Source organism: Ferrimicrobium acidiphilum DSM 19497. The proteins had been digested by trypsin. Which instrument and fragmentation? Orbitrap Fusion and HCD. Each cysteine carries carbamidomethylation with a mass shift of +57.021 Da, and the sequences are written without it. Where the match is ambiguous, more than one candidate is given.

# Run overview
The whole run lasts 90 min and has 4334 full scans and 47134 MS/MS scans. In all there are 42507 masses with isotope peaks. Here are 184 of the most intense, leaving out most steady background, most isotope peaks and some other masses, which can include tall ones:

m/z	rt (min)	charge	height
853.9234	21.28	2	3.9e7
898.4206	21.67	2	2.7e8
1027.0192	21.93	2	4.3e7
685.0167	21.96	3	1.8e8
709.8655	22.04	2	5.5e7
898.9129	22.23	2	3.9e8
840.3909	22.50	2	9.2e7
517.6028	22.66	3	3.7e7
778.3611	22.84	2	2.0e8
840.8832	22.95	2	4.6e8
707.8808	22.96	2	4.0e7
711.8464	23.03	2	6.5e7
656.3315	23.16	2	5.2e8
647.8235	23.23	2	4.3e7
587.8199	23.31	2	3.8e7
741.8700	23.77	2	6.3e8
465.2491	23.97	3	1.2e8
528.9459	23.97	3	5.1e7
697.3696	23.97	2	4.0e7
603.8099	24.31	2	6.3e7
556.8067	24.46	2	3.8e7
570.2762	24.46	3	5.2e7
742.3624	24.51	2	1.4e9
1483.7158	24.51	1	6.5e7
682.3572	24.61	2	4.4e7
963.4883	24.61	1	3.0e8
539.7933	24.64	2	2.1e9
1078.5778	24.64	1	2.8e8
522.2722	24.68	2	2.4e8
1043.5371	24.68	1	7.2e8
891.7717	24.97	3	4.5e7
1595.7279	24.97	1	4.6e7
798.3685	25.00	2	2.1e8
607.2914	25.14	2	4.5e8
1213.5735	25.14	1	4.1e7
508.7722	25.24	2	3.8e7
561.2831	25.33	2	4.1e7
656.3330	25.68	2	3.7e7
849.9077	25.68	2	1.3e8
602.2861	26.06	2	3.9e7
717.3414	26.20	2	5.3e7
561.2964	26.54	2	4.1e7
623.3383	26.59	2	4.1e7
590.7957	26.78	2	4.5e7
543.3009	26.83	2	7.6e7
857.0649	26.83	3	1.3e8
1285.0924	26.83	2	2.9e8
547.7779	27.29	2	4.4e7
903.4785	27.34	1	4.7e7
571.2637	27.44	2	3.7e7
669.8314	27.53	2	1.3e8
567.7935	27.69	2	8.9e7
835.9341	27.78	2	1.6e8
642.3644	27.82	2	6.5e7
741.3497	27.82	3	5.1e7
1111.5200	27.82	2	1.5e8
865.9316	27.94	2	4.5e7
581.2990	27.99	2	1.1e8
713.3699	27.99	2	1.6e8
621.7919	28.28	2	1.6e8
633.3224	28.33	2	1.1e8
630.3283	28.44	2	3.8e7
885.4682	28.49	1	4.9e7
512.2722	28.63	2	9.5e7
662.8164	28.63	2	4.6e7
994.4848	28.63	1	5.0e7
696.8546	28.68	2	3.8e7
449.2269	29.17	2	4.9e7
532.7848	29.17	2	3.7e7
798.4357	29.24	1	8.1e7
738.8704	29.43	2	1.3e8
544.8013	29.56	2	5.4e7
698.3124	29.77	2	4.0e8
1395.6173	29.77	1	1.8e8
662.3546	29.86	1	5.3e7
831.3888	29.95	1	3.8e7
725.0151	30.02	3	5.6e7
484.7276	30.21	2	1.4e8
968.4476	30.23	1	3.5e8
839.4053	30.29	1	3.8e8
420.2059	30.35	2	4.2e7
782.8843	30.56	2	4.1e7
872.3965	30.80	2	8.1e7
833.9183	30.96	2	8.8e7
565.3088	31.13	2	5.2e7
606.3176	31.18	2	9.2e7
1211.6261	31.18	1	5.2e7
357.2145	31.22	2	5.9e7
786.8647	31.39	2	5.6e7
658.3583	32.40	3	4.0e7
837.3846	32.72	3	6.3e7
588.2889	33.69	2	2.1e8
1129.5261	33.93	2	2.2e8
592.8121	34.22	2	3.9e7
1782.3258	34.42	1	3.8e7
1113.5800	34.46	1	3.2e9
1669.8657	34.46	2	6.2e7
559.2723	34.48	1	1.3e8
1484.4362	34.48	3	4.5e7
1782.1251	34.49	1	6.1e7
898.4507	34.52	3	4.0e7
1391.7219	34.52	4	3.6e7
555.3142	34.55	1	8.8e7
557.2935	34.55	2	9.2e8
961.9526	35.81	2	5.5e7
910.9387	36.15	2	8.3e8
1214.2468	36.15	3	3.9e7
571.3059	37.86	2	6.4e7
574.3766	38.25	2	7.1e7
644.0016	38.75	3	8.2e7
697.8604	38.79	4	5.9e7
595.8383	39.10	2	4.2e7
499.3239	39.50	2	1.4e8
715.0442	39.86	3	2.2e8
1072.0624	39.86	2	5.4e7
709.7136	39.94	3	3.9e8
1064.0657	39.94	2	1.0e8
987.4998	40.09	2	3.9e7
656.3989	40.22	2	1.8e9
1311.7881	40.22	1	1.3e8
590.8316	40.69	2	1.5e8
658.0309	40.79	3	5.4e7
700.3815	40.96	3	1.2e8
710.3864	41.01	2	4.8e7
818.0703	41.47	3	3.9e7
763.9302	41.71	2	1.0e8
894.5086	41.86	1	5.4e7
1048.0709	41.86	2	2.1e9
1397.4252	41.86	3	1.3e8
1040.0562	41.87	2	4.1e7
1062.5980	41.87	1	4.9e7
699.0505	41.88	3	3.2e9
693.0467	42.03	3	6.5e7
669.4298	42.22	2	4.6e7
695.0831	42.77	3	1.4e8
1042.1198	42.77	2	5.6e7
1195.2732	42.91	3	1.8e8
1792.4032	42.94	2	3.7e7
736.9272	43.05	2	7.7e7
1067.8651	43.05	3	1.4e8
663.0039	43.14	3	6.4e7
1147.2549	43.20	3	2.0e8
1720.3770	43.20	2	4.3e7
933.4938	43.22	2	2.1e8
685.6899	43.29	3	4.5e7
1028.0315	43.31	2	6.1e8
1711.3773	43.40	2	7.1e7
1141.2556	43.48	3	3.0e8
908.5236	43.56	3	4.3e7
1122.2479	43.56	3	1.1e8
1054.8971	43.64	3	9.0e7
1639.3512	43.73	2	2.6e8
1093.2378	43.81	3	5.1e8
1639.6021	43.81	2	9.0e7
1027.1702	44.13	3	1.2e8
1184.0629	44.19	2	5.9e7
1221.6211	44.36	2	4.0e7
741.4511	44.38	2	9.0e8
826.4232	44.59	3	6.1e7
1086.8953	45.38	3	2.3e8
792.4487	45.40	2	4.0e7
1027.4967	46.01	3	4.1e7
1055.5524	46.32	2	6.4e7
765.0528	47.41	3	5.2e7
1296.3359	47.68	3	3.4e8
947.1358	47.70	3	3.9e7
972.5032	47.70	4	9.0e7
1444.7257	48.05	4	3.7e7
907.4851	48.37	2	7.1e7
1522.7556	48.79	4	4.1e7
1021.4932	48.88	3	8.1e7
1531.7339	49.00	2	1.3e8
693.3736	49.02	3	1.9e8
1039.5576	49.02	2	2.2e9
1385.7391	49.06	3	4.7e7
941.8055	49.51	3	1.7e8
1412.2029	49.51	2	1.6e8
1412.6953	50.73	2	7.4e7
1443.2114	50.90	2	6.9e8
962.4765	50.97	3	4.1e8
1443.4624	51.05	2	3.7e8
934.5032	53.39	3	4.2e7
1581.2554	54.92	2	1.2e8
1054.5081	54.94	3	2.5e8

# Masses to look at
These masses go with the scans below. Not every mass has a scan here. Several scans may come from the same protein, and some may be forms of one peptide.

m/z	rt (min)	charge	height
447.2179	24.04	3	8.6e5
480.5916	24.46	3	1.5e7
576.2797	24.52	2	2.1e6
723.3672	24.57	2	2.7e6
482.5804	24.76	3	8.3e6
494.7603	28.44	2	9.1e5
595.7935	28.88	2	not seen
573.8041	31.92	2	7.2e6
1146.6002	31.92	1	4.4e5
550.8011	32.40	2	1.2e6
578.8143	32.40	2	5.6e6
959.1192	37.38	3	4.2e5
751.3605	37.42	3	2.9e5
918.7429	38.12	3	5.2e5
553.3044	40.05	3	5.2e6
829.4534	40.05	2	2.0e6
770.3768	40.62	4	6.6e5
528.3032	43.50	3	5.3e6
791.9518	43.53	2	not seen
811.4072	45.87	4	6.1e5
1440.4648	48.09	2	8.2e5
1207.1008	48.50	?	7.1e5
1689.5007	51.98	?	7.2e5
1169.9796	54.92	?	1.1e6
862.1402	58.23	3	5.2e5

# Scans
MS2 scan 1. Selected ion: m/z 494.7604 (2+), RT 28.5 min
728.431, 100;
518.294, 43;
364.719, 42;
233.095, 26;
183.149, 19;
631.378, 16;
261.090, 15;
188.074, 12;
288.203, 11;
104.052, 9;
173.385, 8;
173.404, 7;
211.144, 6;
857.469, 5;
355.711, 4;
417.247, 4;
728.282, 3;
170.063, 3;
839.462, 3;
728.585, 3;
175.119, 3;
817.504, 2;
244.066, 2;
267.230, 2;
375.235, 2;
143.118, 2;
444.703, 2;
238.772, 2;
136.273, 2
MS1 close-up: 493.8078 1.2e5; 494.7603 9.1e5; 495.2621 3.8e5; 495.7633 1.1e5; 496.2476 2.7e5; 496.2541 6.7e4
Fragment ions:
104.05 → immonium M
175.12 → y1
183.15 → PI-CO internal
211.14 → PI internal
233.10 → a2
261.09 → b2
288.20 → y2
355.71 → y6-H2O++
364.72 → y6++
417.25 → y3
518.29 → y4
631.38 → y5
728.43 → y6
839.46 → y7-H2O
857.47 → y7
Suggested sequence: MEPITELR (prob. 99%)
From: 3-isopropylmalate dehydratase small subunit (leuD, A0A0D8FW18)

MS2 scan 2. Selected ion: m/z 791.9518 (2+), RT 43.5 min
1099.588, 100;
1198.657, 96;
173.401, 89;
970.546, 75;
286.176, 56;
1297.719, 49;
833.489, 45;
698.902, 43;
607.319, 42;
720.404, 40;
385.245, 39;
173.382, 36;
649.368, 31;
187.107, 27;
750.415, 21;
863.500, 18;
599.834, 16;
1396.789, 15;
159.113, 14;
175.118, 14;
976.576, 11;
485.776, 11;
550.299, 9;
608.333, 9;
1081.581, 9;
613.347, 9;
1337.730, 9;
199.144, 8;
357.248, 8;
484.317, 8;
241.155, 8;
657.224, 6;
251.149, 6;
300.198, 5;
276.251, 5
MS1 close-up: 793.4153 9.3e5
Fragment ions:
159.11 → a2
175.12 → y1
187.11 → b2
199.14 → VV internal
251.15 → HL internal
286.18 → b3
357.25 → a4
385.25 → b4
484.32 → b5
485.78 → y8++
550.30 → y4
599.83 → y10++
607.32 → y5
613.35 → b6
649.37 → y11++
698.90 → y12++
720.40 → y6
750.42 → b7
833.49 → y7
863.50 → b8
970.55 → y8
976.58 → b9
1081.58 → y9-H2O
1099.59 → y9
1198.66 → y10
1297.72 → y11
1396.79 → y12
Suggested sequence: SVVVVEHLLGFLDR (prob. 99%)
From: Arginine transport ATP-binding protein ArtM (artM, A0A0D8FQ33)

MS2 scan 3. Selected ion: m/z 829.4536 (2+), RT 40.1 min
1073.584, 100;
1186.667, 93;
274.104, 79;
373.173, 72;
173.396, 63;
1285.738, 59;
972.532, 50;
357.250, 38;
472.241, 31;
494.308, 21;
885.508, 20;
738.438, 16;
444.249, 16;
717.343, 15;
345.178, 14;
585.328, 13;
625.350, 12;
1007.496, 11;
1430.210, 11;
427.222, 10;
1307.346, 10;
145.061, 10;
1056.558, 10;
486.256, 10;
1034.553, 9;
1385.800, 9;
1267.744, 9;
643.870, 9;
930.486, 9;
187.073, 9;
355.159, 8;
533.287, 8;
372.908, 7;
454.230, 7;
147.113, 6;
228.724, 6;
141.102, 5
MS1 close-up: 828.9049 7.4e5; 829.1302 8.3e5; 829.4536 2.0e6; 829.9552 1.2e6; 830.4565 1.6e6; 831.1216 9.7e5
Fragment ions:
145.06 → b2
147.11 → y1
187.07 → GE internal
274.10 → b3
345.18 → a4
355.16 → b4-H2O
357.25 → y3
373.17 → b4
444.25 → a5
454.23 → b5-H2O
472.24 → b5
494.31 → y4
585.33 → b6
625.35 → y5
738.44 → y6
885.51 → y7
972.53 → y8
1056.56 → y9-NH3
1073.58 → y9
1186.67 → y10
1285.74 → y11
Suggested sequence: SGEVVLTSFLMHPLK (prob. 99%)
From: Regulator of SigK (FEAC_06470, A0A0D8FW66)

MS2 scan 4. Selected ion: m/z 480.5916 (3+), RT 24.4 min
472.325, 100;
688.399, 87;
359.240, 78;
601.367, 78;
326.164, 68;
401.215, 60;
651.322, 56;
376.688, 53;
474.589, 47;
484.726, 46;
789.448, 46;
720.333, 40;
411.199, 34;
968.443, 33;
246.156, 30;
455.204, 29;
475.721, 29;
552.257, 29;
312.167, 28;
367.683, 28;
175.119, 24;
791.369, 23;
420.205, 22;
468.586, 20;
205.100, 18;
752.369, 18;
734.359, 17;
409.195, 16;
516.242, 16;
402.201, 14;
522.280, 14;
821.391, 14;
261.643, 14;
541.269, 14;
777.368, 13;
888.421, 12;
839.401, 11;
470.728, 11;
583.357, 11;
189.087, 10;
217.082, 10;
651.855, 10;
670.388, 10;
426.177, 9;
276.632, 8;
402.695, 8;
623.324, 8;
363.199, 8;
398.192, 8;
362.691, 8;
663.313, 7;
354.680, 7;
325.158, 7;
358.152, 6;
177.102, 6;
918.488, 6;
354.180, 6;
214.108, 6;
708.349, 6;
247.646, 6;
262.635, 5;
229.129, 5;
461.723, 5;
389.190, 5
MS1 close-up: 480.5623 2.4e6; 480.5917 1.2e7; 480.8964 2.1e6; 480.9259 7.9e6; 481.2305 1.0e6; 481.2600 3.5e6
Fragment ions:
175.12 → y1
189.09 → TS internal
205.10 → b3++
217.08 → SE internal
229.13 → y2-NH3
246.16 → y2
261.64 → b4++
326.16 → b5++
359.24 → y3
367.68 → b6-H2O++
376.69 → b6++
409.20 → b3
411.20 → b7-H2O++
420.21 → b7++
472.33 → y4
474.59 → parent-H2O+++
475.72 → b8-H2O++
484.73 → b8++
522.28 → b4
541.27 → b9++
583.36 → y5-H2O
601.37 → y5
623.32 → a5
651.32 → b5
651.86 → y11++
670.39 → y6-H2O
688.40 → y6
734.36 → b6-H2O
752.37 → b6
789.45 → y7
821.39 → b7-H2O
839.40 → b7
918.49 → y8
968.44 → b8
Suggested sequence: HRDLETSELLAR (prob. 99%)
From: Carbon monoxide dehydrogenase medium chain (cutM1, A0A0D8FX23)
Likely co-fragmented peptide: GHYPPPAGFDPER/3 at m/z 480.56, with b3 358.15, y3 401.22, b4 455.20, y4 516.24, b5 552.26, y5 663.31, y6 720.33, b8 777.37, y7 791.37, y8 888.42

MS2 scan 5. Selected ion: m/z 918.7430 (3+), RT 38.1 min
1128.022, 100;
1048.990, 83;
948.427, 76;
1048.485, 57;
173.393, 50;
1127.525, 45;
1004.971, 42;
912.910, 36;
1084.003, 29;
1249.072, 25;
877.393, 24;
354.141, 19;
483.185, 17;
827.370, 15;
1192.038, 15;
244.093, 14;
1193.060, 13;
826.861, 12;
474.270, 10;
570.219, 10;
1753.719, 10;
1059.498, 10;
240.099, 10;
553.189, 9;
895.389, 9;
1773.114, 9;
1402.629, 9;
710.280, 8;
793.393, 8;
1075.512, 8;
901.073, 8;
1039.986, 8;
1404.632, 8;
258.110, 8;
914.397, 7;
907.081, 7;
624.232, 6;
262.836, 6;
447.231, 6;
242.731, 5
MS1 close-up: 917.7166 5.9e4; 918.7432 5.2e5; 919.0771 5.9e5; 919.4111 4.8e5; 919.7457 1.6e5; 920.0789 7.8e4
Fragment ions:
240.10 → b2-H2O
244.09 → NE internal
258.11 → b2
354.14 → b3-H2O
474.27 → y4
483.19 → b4-H2O
570.22 → b5-H2O
793.39 → y7
826.86 → y14++
827.37 → y14++ isotope
877.39 → y15++
912.91 → y16++
948.43 → y17++
1004.97 → y18++
1039.99 → y19-NH3++
1048.49 → y19++
1048.99 → y19++ isotope
1059.50 → y9
1084.00 → y20++
1127.53 → y21++
1128.02 → y21++ isotope
1192.04 → y22++
1249.07 → y23++
1402.63 → y12
Suggested sequence: EQNESASIAATSYDIDHEFGDLADR (prob. 99%)
From: ECF RNA polymerase sigma factor SigK (sigK, A0A0D8FYM4)

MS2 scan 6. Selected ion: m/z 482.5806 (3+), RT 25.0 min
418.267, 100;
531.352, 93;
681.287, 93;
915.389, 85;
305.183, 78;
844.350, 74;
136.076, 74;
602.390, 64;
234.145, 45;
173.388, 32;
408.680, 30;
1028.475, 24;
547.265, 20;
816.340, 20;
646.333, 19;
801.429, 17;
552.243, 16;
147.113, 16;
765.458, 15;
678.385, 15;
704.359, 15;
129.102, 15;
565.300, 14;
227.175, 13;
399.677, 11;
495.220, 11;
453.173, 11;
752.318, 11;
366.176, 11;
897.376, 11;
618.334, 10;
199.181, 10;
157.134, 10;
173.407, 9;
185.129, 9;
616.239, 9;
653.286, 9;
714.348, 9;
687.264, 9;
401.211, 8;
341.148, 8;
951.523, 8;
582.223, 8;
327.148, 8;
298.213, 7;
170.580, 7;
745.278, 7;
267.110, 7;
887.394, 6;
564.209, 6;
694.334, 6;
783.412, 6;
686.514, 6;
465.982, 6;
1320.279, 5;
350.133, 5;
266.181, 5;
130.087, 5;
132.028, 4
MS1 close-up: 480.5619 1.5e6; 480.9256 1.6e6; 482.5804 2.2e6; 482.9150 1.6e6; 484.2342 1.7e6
Fragment ions:
129.10 → y1-H2O
130.09 → y1-NH3
136.08 → immonium Y
147.11 → y1
157.13 → AL-CO internal
185.13 → AL internal
199.18 → LI-CO internal
227.18 → LI internal
234.15 → y2
266.18 → y5++
267.11 → EH internal
298.21 → ALI internal
305.18 → y3
341.15 → b6++
366.18 → b3
418.27 → y4
453.17 → EHEG internal
495.22 → b4
531.35 → y5
552.24 → b5
602.39 → y6
681.29 → b6
765.46 → y7
844.35 → b7
887.39 → a8
897.38 → b8-H2O
915.39 → b8
951.52 → y9
1028.48 → b9
Suggested sequence: VEHEGEYALIASK (prob. 99%)
From: Putative nitroreductase (FEAC_26080, A0A0D8FQU7)

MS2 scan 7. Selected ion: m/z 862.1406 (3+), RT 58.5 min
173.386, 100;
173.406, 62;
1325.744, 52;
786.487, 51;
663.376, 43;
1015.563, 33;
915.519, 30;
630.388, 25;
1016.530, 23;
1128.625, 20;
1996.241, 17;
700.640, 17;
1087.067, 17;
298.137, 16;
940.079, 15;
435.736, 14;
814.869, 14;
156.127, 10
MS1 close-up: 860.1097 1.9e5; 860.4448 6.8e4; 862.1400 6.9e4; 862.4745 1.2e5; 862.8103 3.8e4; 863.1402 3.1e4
Fragment ions:
298.14 → PAE internal
630.39 → y5
663.38 → y12++
786.49 → y7
915.52 → y8
1015.56 → b10
1128.63 → b11
1325.74 → y12
Suggested sequence: VLFVDELAAGLMPAELEGVTQLLR (prob. 90%)
From: Arginine transport ATP-binding protein ArtM (artM, A0A0D8FQ33)

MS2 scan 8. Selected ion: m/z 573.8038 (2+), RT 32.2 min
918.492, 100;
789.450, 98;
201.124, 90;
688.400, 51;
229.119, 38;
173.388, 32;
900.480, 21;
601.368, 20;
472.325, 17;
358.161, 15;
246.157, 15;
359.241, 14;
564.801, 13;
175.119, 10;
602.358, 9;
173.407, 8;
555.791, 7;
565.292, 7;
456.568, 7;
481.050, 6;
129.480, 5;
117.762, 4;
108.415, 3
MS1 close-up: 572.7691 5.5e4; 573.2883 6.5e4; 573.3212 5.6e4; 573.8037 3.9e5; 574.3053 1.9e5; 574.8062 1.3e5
Against scan 4, the neutral mass is about 293.16 Da lighter. The peaks in common include scan 4's y1, y2, y3, y4, y5, y6, y7 and y8. Moved by the same mass: that scan's b4 to 229.12 (b2 here), b5 to 358.16 (b3 here).
Fragment ions:
175.12 → y1
201.12 → a2
229.12 → b2
246.16 → y2
358.16 → b3
359.24 → y3
472.33 → y4
564.80 → parent-H2O++
565.29 → parent-NH3++
601.37 → y5
688.40 → y6
789.45 → y7
900.48 → y8-H2O
918.49 → y8
Suggested sequence: DLETSELLAR (prob. 99%)
From: Carbon monoxide dehydrogenase medium chain (cutM1, A0A0D8FX23)

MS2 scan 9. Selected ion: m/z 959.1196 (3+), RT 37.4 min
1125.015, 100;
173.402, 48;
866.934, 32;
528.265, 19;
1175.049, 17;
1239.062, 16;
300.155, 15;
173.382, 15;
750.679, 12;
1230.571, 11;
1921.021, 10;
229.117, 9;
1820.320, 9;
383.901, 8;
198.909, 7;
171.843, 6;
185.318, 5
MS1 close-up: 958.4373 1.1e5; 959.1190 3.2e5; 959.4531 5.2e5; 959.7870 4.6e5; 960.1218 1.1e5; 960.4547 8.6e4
Fragment ions:
229.12 → b2
300.16 → b3
528.27 → b5
866.93 → y14++
1125.02 → y19++
1239.06 → y21++
Suggested sequence: VEAVEVPCSGDPFDVDTREDLEQLR (prob. 90%)
From: Bifunctional protein GlmU (glmU1, A0A0D8FW64)

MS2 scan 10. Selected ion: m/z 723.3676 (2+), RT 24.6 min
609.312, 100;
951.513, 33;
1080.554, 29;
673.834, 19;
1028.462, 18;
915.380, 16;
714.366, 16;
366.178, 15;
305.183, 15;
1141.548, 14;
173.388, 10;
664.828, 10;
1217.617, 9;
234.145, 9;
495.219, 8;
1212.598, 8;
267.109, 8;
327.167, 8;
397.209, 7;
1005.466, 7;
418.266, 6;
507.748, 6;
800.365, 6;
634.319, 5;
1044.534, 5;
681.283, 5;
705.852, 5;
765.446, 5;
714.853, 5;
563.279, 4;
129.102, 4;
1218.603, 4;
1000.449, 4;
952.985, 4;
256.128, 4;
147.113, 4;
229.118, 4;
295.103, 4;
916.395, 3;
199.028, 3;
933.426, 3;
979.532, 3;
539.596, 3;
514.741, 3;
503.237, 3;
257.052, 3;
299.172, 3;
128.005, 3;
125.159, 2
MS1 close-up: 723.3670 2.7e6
The same neutral mass as scan 6, at another charge and at about the same time. Shared peaks include scan 6's b8, b9, y1, y2, y3, y4, y7 and y9.
Fragment ions:
129.10 → y1-H2O
147.11 → y1
229.12 → b2
234.15 → y2
267.11 → EH internal
305.18 → y3
366.18 → b3
418.27 → y4
495.22 → b4
514.74 → b9++
609.31 → y11++
664.83 → y12-H2O++
673.83 → y12++
681.28 → b6
714.37 → parent-H2O++
714.85 → parent-NH3++
765.45 → y7
915.38 → b8
951.51 → y9
1028.46 → b9
1080.55 → y10
1141.55 → b10
1212.60 → b11
1217.62 → y11
Suggested sequence: VEHEGEYALIASK (prob. 99%)
From: Putative nitroreductase (FEAC_26080, A0A0D8FQU7)

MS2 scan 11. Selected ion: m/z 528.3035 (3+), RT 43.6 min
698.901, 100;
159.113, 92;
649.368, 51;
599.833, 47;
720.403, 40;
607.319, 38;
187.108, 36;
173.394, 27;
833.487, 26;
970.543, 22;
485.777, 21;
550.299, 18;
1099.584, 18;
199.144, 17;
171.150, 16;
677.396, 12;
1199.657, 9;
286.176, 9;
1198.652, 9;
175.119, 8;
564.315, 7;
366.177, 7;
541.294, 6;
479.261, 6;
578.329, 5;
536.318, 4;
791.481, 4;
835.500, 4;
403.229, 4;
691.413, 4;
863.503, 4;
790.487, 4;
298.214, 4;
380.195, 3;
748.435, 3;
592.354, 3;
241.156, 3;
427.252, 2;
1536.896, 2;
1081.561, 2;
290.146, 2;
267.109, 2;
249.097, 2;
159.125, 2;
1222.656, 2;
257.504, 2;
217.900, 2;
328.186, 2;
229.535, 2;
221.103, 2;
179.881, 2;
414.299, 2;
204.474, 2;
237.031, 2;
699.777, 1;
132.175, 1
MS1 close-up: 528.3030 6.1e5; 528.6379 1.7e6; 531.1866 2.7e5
The same neutral mass as scan 2, in a different charge state and at about the same time. Recurring here: that scan's y7, y8, y8++, y9, y10, y10++, y11++ and y12++.
Fragment ions:
159.11 → a2
171.15 → VV-CO internal
175.12 → y1
187.11 → b2
199.14 → VV internal
249.10 → EH-H2O internal
267.11 → EH internal
286.18 → b3
290.15 → y2
298.21 → VVV internal
328.19 → VVE internal
366.18 → VEH internal
380.20 → EHL internal
403.23 → y3
427.25 → VVVE internal
479.26 → VEHL internal
485.78 → y8++
541.29 → y9-H2O++
550.30 → y4
599.83 → y10++
607.32 → y5
649.37 → y11++
698.90 → y12++
720.40 → y6
748.44 → y13++
833.49 → y7
835.50 → a8
863.50 → b8
970.54 → y8
1099.58 → y9
1198.65 → y10
1199.66 → y10 isotope
Suggested sequence: SVVVVEHLLGFLDR (prob. 99%)
From: Arginine transport ATP-binding protein ArtM (artM, A0A0D8FQ33)

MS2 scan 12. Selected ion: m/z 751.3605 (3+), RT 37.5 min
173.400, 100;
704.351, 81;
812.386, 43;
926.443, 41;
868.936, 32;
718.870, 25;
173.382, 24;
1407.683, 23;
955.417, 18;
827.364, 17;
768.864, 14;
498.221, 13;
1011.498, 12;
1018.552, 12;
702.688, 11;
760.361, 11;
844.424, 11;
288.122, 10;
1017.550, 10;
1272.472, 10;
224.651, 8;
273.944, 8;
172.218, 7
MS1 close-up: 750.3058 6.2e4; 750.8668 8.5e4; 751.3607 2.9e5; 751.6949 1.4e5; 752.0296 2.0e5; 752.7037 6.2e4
Fragment ions:
288.12 → b3
498.22 → b5-H2O
704.35 → y12++
760.36 → y13-NH3++
768.86 → y13++
812.39 → y14++
827.36 → y7
868.94 → y15++
926.44 → y16++
955.42 → y8
1011.50 → y18++
1407.68 → y12
Suggested sequence: ETGLDLSEPELIQDLHDGDR (prob. 90%)
From: Putative metallo-hydrolase (FEAC_23150, A0A0D8FUJ2)

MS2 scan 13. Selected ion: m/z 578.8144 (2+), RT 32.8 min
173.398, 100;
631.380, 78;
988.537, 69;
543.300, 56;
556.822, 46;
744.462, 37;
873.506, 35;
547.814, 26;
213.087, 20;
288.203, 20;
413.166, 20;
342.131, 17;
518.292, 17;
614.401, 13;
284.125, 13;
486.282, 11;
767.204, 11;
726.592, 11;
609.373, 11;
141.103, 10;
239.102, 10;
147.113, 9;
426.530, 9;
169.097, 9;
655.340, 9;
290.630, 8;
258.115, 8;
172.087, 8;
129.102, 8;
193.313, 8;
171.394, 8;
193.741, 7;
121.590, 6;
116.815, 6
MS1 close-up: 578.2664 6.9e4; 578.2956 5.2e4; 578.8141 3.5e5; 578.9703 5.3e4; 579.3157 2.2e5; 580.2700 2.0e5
Fragment ions:
141.10 → a2
169.10 → b2
213.09 → PD internal
284.13 → b3
288.20 → y2
342.13 → PDE internal
413.17 → b4
518.29 → y4
543.30 → y9++
631.38 → y5
744.46 → y6
873.51 → y7
988.54 → y8
Suggested sequence: APDEILTEIR (prob. 99%)
From: Carbon monoxide dehydrogenase medium chain (cutM1, A0A0D8FX23)

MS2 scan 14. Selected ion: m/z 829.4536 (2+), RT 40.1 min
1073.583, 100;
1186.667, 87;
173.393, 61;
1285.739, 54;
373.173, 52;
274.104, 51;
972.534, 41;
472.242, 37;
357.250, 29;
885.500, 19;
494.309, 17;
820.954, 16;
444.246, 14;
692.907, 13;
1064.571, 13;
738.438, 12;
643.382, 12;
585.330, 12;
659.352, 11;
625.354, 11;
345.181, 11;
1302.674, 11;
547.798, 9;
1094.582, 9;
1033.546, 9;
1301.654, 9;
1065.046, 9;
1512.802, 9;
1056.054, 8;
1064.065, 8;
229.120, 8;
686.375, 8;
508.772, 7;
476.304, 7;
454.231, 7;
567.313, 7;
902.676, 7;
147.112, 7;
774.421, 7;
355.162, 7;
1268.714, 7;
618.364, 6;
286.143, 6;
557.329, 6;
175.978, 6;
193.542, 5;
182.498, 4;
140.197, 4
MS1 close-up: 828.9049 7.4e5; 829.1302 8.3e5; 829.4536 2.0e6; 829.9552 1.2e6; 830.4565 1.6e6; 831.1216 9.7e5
The same precursor as scan 3 and at about the same time. The peaks in common include that scan's y4, y5, y6, y7, y8, y9, y10 and y11.
Fragment ions:
147.11 → y1
229.12 → EV internal
274.10 → b3
286.14 → GEV internal
355.16 → b4-H2O
357.25 → y3
373.17 → b4
444.25 → a5
454.23 → b5-H2O
472.24 → b5
494.31 → y4
557.33 → a6
567.31 → b6-H2O
585.33 → b6
625.35 → y5
686.38 → b7
692.91 → y12++
738.44 → y6
885.50 → y7
972.53 → y8
1073.58 → y9
1186.67 → y10
1268.71 → y11-NH3
1285.74 → y11
1301.65 → b12
Suggested sequence: SGEVVLTSFLMHPLK (prob. 99%)
From: Regulator of SigK (FEAC_06470, A0A0D8FW66)

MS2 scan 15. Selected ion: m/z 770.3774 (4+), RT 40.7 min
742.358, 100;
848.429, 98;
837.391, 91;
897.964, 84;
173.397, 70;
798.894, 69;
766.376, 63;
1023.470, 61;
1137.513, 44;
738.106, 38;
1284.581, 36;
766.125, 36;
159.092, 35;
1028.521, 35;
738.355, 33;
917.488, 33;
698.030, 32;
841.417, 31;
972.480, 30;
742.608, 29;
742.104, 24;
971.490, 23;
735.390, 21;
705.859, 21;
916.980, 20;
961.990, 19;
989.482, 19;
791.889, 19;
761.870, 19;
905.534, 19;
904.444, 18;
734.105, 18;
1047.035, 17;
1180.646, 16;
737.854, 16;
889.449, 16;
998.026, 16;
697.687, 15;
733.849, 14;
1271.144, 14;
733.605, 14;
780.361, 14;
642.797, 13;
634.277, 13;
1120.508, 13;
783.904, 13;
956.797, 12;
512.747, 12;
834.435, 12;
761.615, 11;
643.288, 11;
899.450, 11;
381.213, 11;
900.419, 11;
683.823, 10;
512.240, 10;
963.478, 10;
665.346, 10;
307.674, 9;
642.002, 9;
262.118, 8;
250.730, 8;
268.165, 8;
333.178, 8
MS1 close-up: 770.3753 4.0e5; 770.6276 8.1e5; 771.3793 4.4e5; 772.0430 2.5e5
Fragment ions:
159.09 → immonium W
262.12 → FN internal
268.17 → b3
333.18 → y5++
381.21 → y3
512.24 → y8++
512.75 → y8++ isotope
634.28 → y10-NH3++
642.80 → y10++
665.35 → y5
683.82 → y11-NH3++
705.86 → b14++
742.10 → y26++++
766.13 → parent-NH3++++
766.38 → parent-NH3++++ isotope
780.36 → y6
798.89 → b15++
837.39 → y7
848.43 → b16++
889.45 → b17-NH3++
897.96 → b17++
956.80 → y25+++
971.49 → b18++
1023.47 → y8
1028.52 → b19++
1137.51 → y9
1284.58 → y10
Suggested sequence: LPGTTASTN(deam)NARPQWVVFNWGDFHSFK (prob. 40%); else LPGTTASTNN(deam)ARPQWVVFNWGDFHSFK (prob. 30%); else LPGTTASTNNARPQ(deam)WVVFNWGDFHSFK (prob. 15%)
The site of the modification is ambiguous.
From: LysM domain protein (FEAC_27610, A0A0D8FQV6)

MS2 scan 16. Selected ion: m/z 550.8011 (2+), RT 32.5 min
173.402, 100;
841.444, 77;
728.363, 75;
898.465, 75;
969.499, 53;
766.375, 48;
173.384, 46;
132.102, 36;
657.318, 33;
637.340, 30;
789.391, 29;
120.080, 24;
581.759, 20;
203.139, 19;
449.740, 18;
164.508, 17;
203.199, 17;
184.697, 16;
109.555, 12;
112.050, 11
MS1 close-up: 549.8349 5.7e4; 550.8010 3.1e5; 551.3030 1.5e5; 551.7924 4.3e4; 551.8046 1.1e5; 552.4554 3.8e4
Fragment ions:
132.10 → y1
203.14 → y2
449.74 → b9++
657.32 → b6
728.36 → b7
841.44 → b8
898.47 → b9
969.50 → b10
Suggested sequence: KDGDQIAIGAL (prob. 99%)
From: Carbon monoxide dehydrogenase medium chain (cutM1, A0A0D8FX23)

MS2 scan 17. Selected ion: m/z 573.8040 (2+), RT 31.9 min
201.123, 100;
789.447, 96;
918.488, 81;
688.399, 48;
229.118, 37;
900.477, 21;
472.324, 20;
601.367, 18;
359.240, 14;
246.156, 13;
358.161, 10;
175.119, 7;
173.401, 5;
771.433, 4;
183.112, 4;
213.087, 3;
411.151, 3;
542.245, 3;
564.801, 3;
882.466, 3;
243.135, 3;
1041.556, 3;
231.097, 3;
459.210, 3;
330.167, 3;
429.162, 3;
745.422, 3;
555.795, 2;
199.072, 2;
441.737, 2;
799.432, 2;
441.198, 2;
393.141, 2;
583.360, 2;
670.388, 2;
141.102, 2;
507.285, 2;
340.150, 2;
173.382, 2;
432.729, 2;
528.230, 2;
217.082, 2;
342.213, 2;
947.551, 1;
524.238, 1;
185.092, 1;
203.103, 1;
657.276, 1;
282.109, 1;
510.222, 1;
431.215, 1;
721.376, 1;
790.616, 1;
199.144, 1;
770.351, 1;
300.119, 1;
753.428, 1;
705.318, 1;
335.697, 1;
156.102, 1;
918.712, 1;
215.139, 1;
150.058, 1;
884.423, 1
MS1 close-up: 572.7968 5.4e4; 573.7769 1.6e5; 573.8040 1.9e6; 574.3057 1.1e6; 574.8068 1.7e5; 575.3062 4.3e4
The same precursor as scan 8 and at about the same time. The peaks in common include scan 8's y1, y2, y3, y4, y5, y6, y7 and y8.
Fragment ions:
175.12 → y1
199.07 → SE-H2O internal
201.12 → a2
203.10 → ET-CO internal
213.09 → ET-H2O internal
215.14 → LE-CO internal
217.08 → SE internal
229.12 → b2
231.10 → ET internal
243.14 → LE internal
246.16 → y2
330.17 → a3
335.70 → y6-H2O++
340.15 → b3-H2O
342.21 → y3-NH3
358.16 → b3
359.24 → y3
431.22 → a4
441.20 → b4-H2O
459.21 → b4
472.32 → y4
507.29 → y9-H2O++
528.23 → b5-H2O
564.80 → parent-H2O++
583.36 → y5-H2O
601.37 → y5
657.28 → b6-H2O
670.39 → y6-H2O
688.40 → y6
770.35 → b7-H2O
771.43 → y7-H2O
789.45 → y7
900.48 → y8-H2O
918.49 → y8
Suggested sequence: DLETSELLAR (prob. 99%)
From: Carbon monoxide dehydrogenase medium chain (cutM1, A0A0D8FX23)

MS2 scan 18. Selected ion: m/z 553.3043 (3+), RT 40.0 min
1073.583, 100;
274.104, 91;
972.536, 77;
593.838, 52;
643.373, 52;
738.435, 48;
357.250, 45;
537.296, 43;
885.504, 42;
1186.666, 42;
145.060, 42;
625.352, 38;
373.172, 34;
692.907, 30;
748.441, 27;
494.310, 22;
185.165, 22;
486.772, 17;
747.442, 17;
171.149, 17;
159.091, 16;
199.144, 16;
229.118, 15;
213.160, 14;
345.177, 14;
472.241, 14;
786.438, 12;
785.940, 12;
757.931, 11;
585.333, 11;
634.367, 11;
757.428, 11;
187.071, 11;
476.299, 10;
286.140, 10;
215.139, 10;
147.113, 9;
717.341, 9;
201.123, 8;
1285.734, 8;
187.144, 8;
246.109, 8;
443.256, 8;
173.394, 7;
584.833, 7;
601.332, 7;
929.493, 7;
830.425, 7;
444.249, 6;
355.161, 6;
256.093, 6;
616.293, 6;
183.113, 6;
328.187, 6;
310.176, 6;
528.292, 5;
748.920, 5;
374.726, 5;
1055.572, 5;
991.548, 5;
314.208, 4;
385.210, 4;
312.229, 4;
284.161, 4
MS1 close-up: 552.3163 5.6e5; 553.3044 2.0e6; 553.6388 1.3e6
The same neutral mass as scan 3, at another charge and at about the same time. The peaks in common include that scan's y4, y5, y6, y7, y8, y9, y10 and y11.
Fragment ions:
145.06 → b2
147.11 → y1
171.15 → VV-CO internal
185.17 → VL-CO internal
187.07 → GE internal
187.14 → LT-CO internal
199.14 → VV internal
201.12 → EV-CO internal
213.16 → VL internal
215.14 → LT internal
229.12 → EV internal
246.11 → a3
256.09 → b3-H2O
274.10 → b3
286.14 → GEV internal
310.18 → EVV-H2O internal
312.23 → VVL internal
314.21 → VLT internal
328.19 → EVV internal
345.18 → a4
355.16 → b4-H2O
357.25 → y3
373.17 → b4
385.21 → GEVV internal
443.26 → y7++
444.25 → a5
472.24 → b5
476.30 → y4-H2O
486.77 → y8++
494.31 → y4
528.29 → y9-H2O++
537.30 → y9++
584.83 → y10-H2O++
593.84 → y10++
625.35 → y5
634.37 → y11-H2O++
643.37 → y11++
692.91 → y12++
738.44 → y6
748.92 → y13-NH3++
757.43 → y13++
757.93 → y13++ isotope
785.94 → y14++
786.44 → y14++ isotope
885.50 → y7
972.54 → y8
1055.57 → y9-H2O
1073.58 → y9
1186.67 → y10
1285.73 → y11
Suggested sequence: SGEVVLTSFLMHPLK (prob. 99%)
From: Regulator of SigK (FEAC_06470, A0A0D8FW66)

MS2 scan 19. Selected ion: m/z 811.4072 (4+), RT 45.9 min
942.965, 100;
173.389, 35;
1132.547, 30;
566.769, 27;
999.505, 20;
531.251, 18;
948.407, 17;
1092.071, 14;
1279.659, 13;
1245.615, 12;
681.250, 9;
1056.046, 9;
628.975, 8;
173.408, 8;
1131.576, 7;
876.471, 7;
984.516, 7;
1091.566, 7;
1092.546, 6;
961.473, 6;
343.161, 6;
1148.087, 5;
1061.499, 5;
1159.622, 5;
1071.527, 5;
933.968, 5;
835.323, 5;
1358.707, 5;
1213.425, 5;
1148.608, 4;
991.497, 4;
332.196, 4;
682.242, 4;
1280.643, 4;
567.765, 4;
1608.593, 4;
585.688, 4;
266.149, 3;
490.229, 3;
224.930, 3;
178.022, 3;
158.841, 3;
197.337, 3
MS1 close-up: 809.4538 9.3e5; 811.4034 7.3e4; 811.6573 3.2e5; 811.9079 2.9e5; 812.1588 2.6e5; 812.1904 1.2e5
Fragment ions:
332.20 → ALF internal
531.25 → b10++
566.77 → b11++
628.98 → y17+++
681.25 → b6
835.32 → b8
933.97 → y17-H2O++
942.97 → y17++
948.41 → b9
961.47 → y8
999.51 → y18++
1056.05 → y19++
1061.50 → b10
1091.57 → y20++
1092.07 → y20++ isotope
1245.62 → b12
1358.71 → b13
Suggested sequence: HDSDPEPGILALLPSGFVDHALFAQAMTHR (prob. 90%)
From: Ribonuclease 3 (rnc, A0A0D8FVP9)

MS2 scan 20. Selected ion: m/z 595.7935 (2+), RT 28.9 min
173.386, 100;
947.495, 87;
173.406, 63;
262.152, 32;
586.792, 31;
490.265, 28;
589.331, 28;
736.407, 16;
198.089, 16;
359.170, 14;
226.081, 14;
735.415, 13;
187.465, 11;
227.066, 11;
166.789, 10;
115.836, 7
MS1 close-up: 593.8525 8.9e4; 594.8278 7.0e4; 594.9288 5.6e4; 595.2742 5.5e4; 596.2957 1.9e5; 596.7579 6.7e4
Fragment ions:
226.08 → b2-H2O
227.07 → b2-NH3
262.15 → y2
359.17 → y3-H2O
490.27 → y4
586.79 → parent-H2O++
589.33 → y5
736.41 → y6
947.50 → y8
Suggested sequence: QDPNFVLN(deam)SR (prob. 95%)
From: 3-isopropylmalate dehydratase small subunit (leuD, A0A0D8FW18)

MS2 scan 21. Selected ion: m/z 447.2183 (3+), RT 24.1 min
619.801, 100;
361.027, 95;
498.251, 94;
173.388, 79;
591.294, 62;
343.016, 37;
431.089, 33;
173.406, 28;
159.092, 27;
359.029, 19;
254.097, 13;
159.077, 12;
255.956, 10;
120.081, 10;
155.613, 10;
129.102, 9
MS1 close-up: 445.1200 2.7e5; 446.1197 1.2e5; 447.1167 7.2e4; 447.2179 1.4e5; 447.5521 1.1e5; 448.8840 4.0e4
Fragment ions:
159.08 → b2
159.09 → immonium W
498.25 → y8++
591.29 → y9++
619.80 → y10++
Suggested sequence: TGWGVRDETYR (prob. 90%)
From: 2-phospho-L-lactate transferase (cofD, A0A0D8FXU7)

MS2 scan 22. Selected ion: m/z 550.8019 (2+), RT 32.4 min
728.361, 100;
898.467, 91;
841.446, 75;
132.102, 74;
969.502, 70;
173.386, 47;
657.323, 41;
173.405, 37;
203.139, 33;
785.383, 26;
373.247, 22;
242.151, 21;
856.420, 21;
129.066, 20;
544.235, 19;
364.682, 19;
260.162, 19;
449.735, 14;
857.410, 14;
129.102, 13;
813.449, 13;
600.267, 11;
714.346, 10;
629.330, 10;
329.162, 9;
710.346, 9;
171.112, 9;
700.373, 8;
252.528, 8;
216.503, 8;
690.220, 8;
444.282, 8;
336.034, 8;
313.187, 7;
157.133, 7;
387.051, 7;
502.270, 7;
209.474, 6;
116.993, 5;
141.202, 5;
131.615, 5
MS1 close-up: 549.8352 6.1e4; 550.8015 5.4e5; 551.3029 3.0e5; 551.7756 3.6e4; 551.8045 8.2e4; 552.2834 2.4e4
Same precursor as scan 16 and at about the same time. The peaks in common include scan 16's b6, b7, b8, b9, b9++, b10, y1 and y2.
Fragment ions:
129.07 → GA internal
132.10 → y1
171.11 → IG internal
203.14 → y2
242.15 → y3-H2O
260.16 → y3
313.19 → QIA internal
329.16 → b6++
364.68 → b7++
373.25 → y4
444.28 → y5
449.74 → b9++
544.24 → b5
629.33 → a6
657.32 → b6
710.35 → b7-H2O
728.36 → b7
813.45 → a8
841.45 → b8
898.47 → b9
969.50 → b10
Suggested sequence: KDGDQIAIGAL (prob. 99%)
From: Carbon monoxide dehydrogenase medium chain (cutM1, A0A0D8FX23)

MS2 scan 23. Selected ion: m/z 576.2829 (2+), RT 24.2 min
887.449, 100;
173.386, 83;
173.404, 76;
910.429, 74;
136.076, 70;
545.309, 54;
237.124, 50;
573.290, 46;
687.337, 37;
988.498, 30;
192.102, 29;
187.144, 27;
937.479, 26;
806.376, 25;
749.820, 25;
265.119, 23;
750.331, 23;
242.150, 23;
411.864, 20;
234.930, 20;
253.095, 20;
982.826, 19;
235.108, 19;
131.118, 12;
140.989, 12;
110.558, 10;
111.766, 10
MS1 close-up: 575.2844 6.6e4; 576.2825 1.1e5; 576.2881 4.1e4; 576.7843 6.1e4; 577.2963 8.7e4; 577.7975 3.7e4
Fragment ions:
136.08 → immonium Y
237.12 → a2
265.12 → b2
573.29 → y5
687.34 → y6
887.45 → y8
988.50 → y9
Suggested sequence: YTSLNPDDVK (prob. 85%)
From: NADH:ubiquinone reductase (non-electrogenic) (FEAC_06080, A0A0D8FW41)

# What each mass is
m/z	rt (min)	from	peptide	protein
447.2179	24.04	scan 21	TGWGVRDETYR	cofD
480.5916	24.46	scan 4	HRDLETSELLAR	cutM1
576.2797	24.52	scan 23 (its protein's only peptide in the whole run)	YTSLNPDDVK	NADH:ubiquinone reductase (non-electrogenic) (A0A0D8FW41) (rests on one peptide)
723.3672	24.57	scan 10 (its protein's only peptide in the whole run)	VEHEGEYALIASK	Putative nitroreductase (A0A0D8FQU7) (rests on one peptide)
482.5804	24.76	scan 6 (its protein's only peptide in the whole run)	VEHEGEYALIASK	Putative nitroreductase (A0A0D8FQU7) (rests on one peptide)
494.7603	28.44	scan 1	MEPITELR	leuD
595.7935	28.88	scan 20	QDPNFVLN(deam)SR	leuD
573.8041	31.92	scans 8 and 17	DLETSELLAR	cutM1
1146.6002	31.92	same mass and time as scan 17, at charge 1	DLETSELLAR	cutM1
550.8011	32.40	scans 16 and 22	KDGDQIAIGAL	cutM1
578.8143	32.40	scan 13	APDEILTEIR	cutM1
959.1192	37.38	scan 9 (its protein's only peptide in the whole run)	VEAVEVPCSGDPFDVDTREDLEQLR	glmU1 (rests on one peptide)
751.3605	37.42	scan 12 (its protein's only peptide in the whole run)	ETGLDLSEPELIQDLHDGDR	Putative metallo-hydrolase (A0A0D8FUJ2) (rests on one peptide)
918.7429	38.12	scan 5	EQNESASIAATSYDIDHEFGDLADR	sigK
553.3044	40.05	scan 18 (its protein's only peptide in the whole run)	SGEVVLTSFLMHPLK	Regulator of SigK (A0A0D8FW66) (rests on one peptide)
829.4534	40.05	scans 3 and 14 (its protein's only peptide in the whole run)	SGEVVLTSFLMHPLK	Regulator of SigK (A0A0D8FW66) (rests on one peptide)
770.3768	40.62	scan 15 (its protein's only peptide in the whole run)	LPGTTASTN(deam)NARPQWVVFNWGDFHSFK (site uncertain)	LysM domain protein (A0A0D8FQV6) (rests on one peptide)
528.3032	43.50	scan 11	SVVVVEHLLGFLDR	artM
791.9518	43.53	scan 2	SVVVVEHLLGFLDR	artM
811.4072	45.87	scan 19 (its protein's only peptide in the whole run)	HDSDPEPGILALLPSGFVDHALFAQAMTHR	rnc (rests on one peptide)
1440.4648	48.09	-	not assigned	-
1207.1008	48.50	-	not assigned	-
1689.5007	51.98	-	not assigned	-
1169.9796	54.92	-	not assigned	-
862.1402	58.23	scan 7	VLFVDELAAGLMPAELEGVTQLLR	artM

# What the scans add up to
- Scans 1 and 20: 2 peptides of 3-isopropylmalate dehydratase small subunit (leuD, A0A0D8FW18). These scans cover residues 1-8 and 48-57 of its 199 residues.
- Scans 2, 7 and 11: 2 peptides of Arginine transport ATP-binding protein ArtM (artM, A0A0D8FQ33). These scans cover residues 155-178 and 185-198 of its 237 residues.
- Scans 4, 8, 13, 16, 17 and 22: 4 peptides of Carbon monoxide dehydrogenase medium chain (cutM1, A0A0D8FX23). These scans cover residues 64-74, 77-88 and 161-170 of its 270 residues.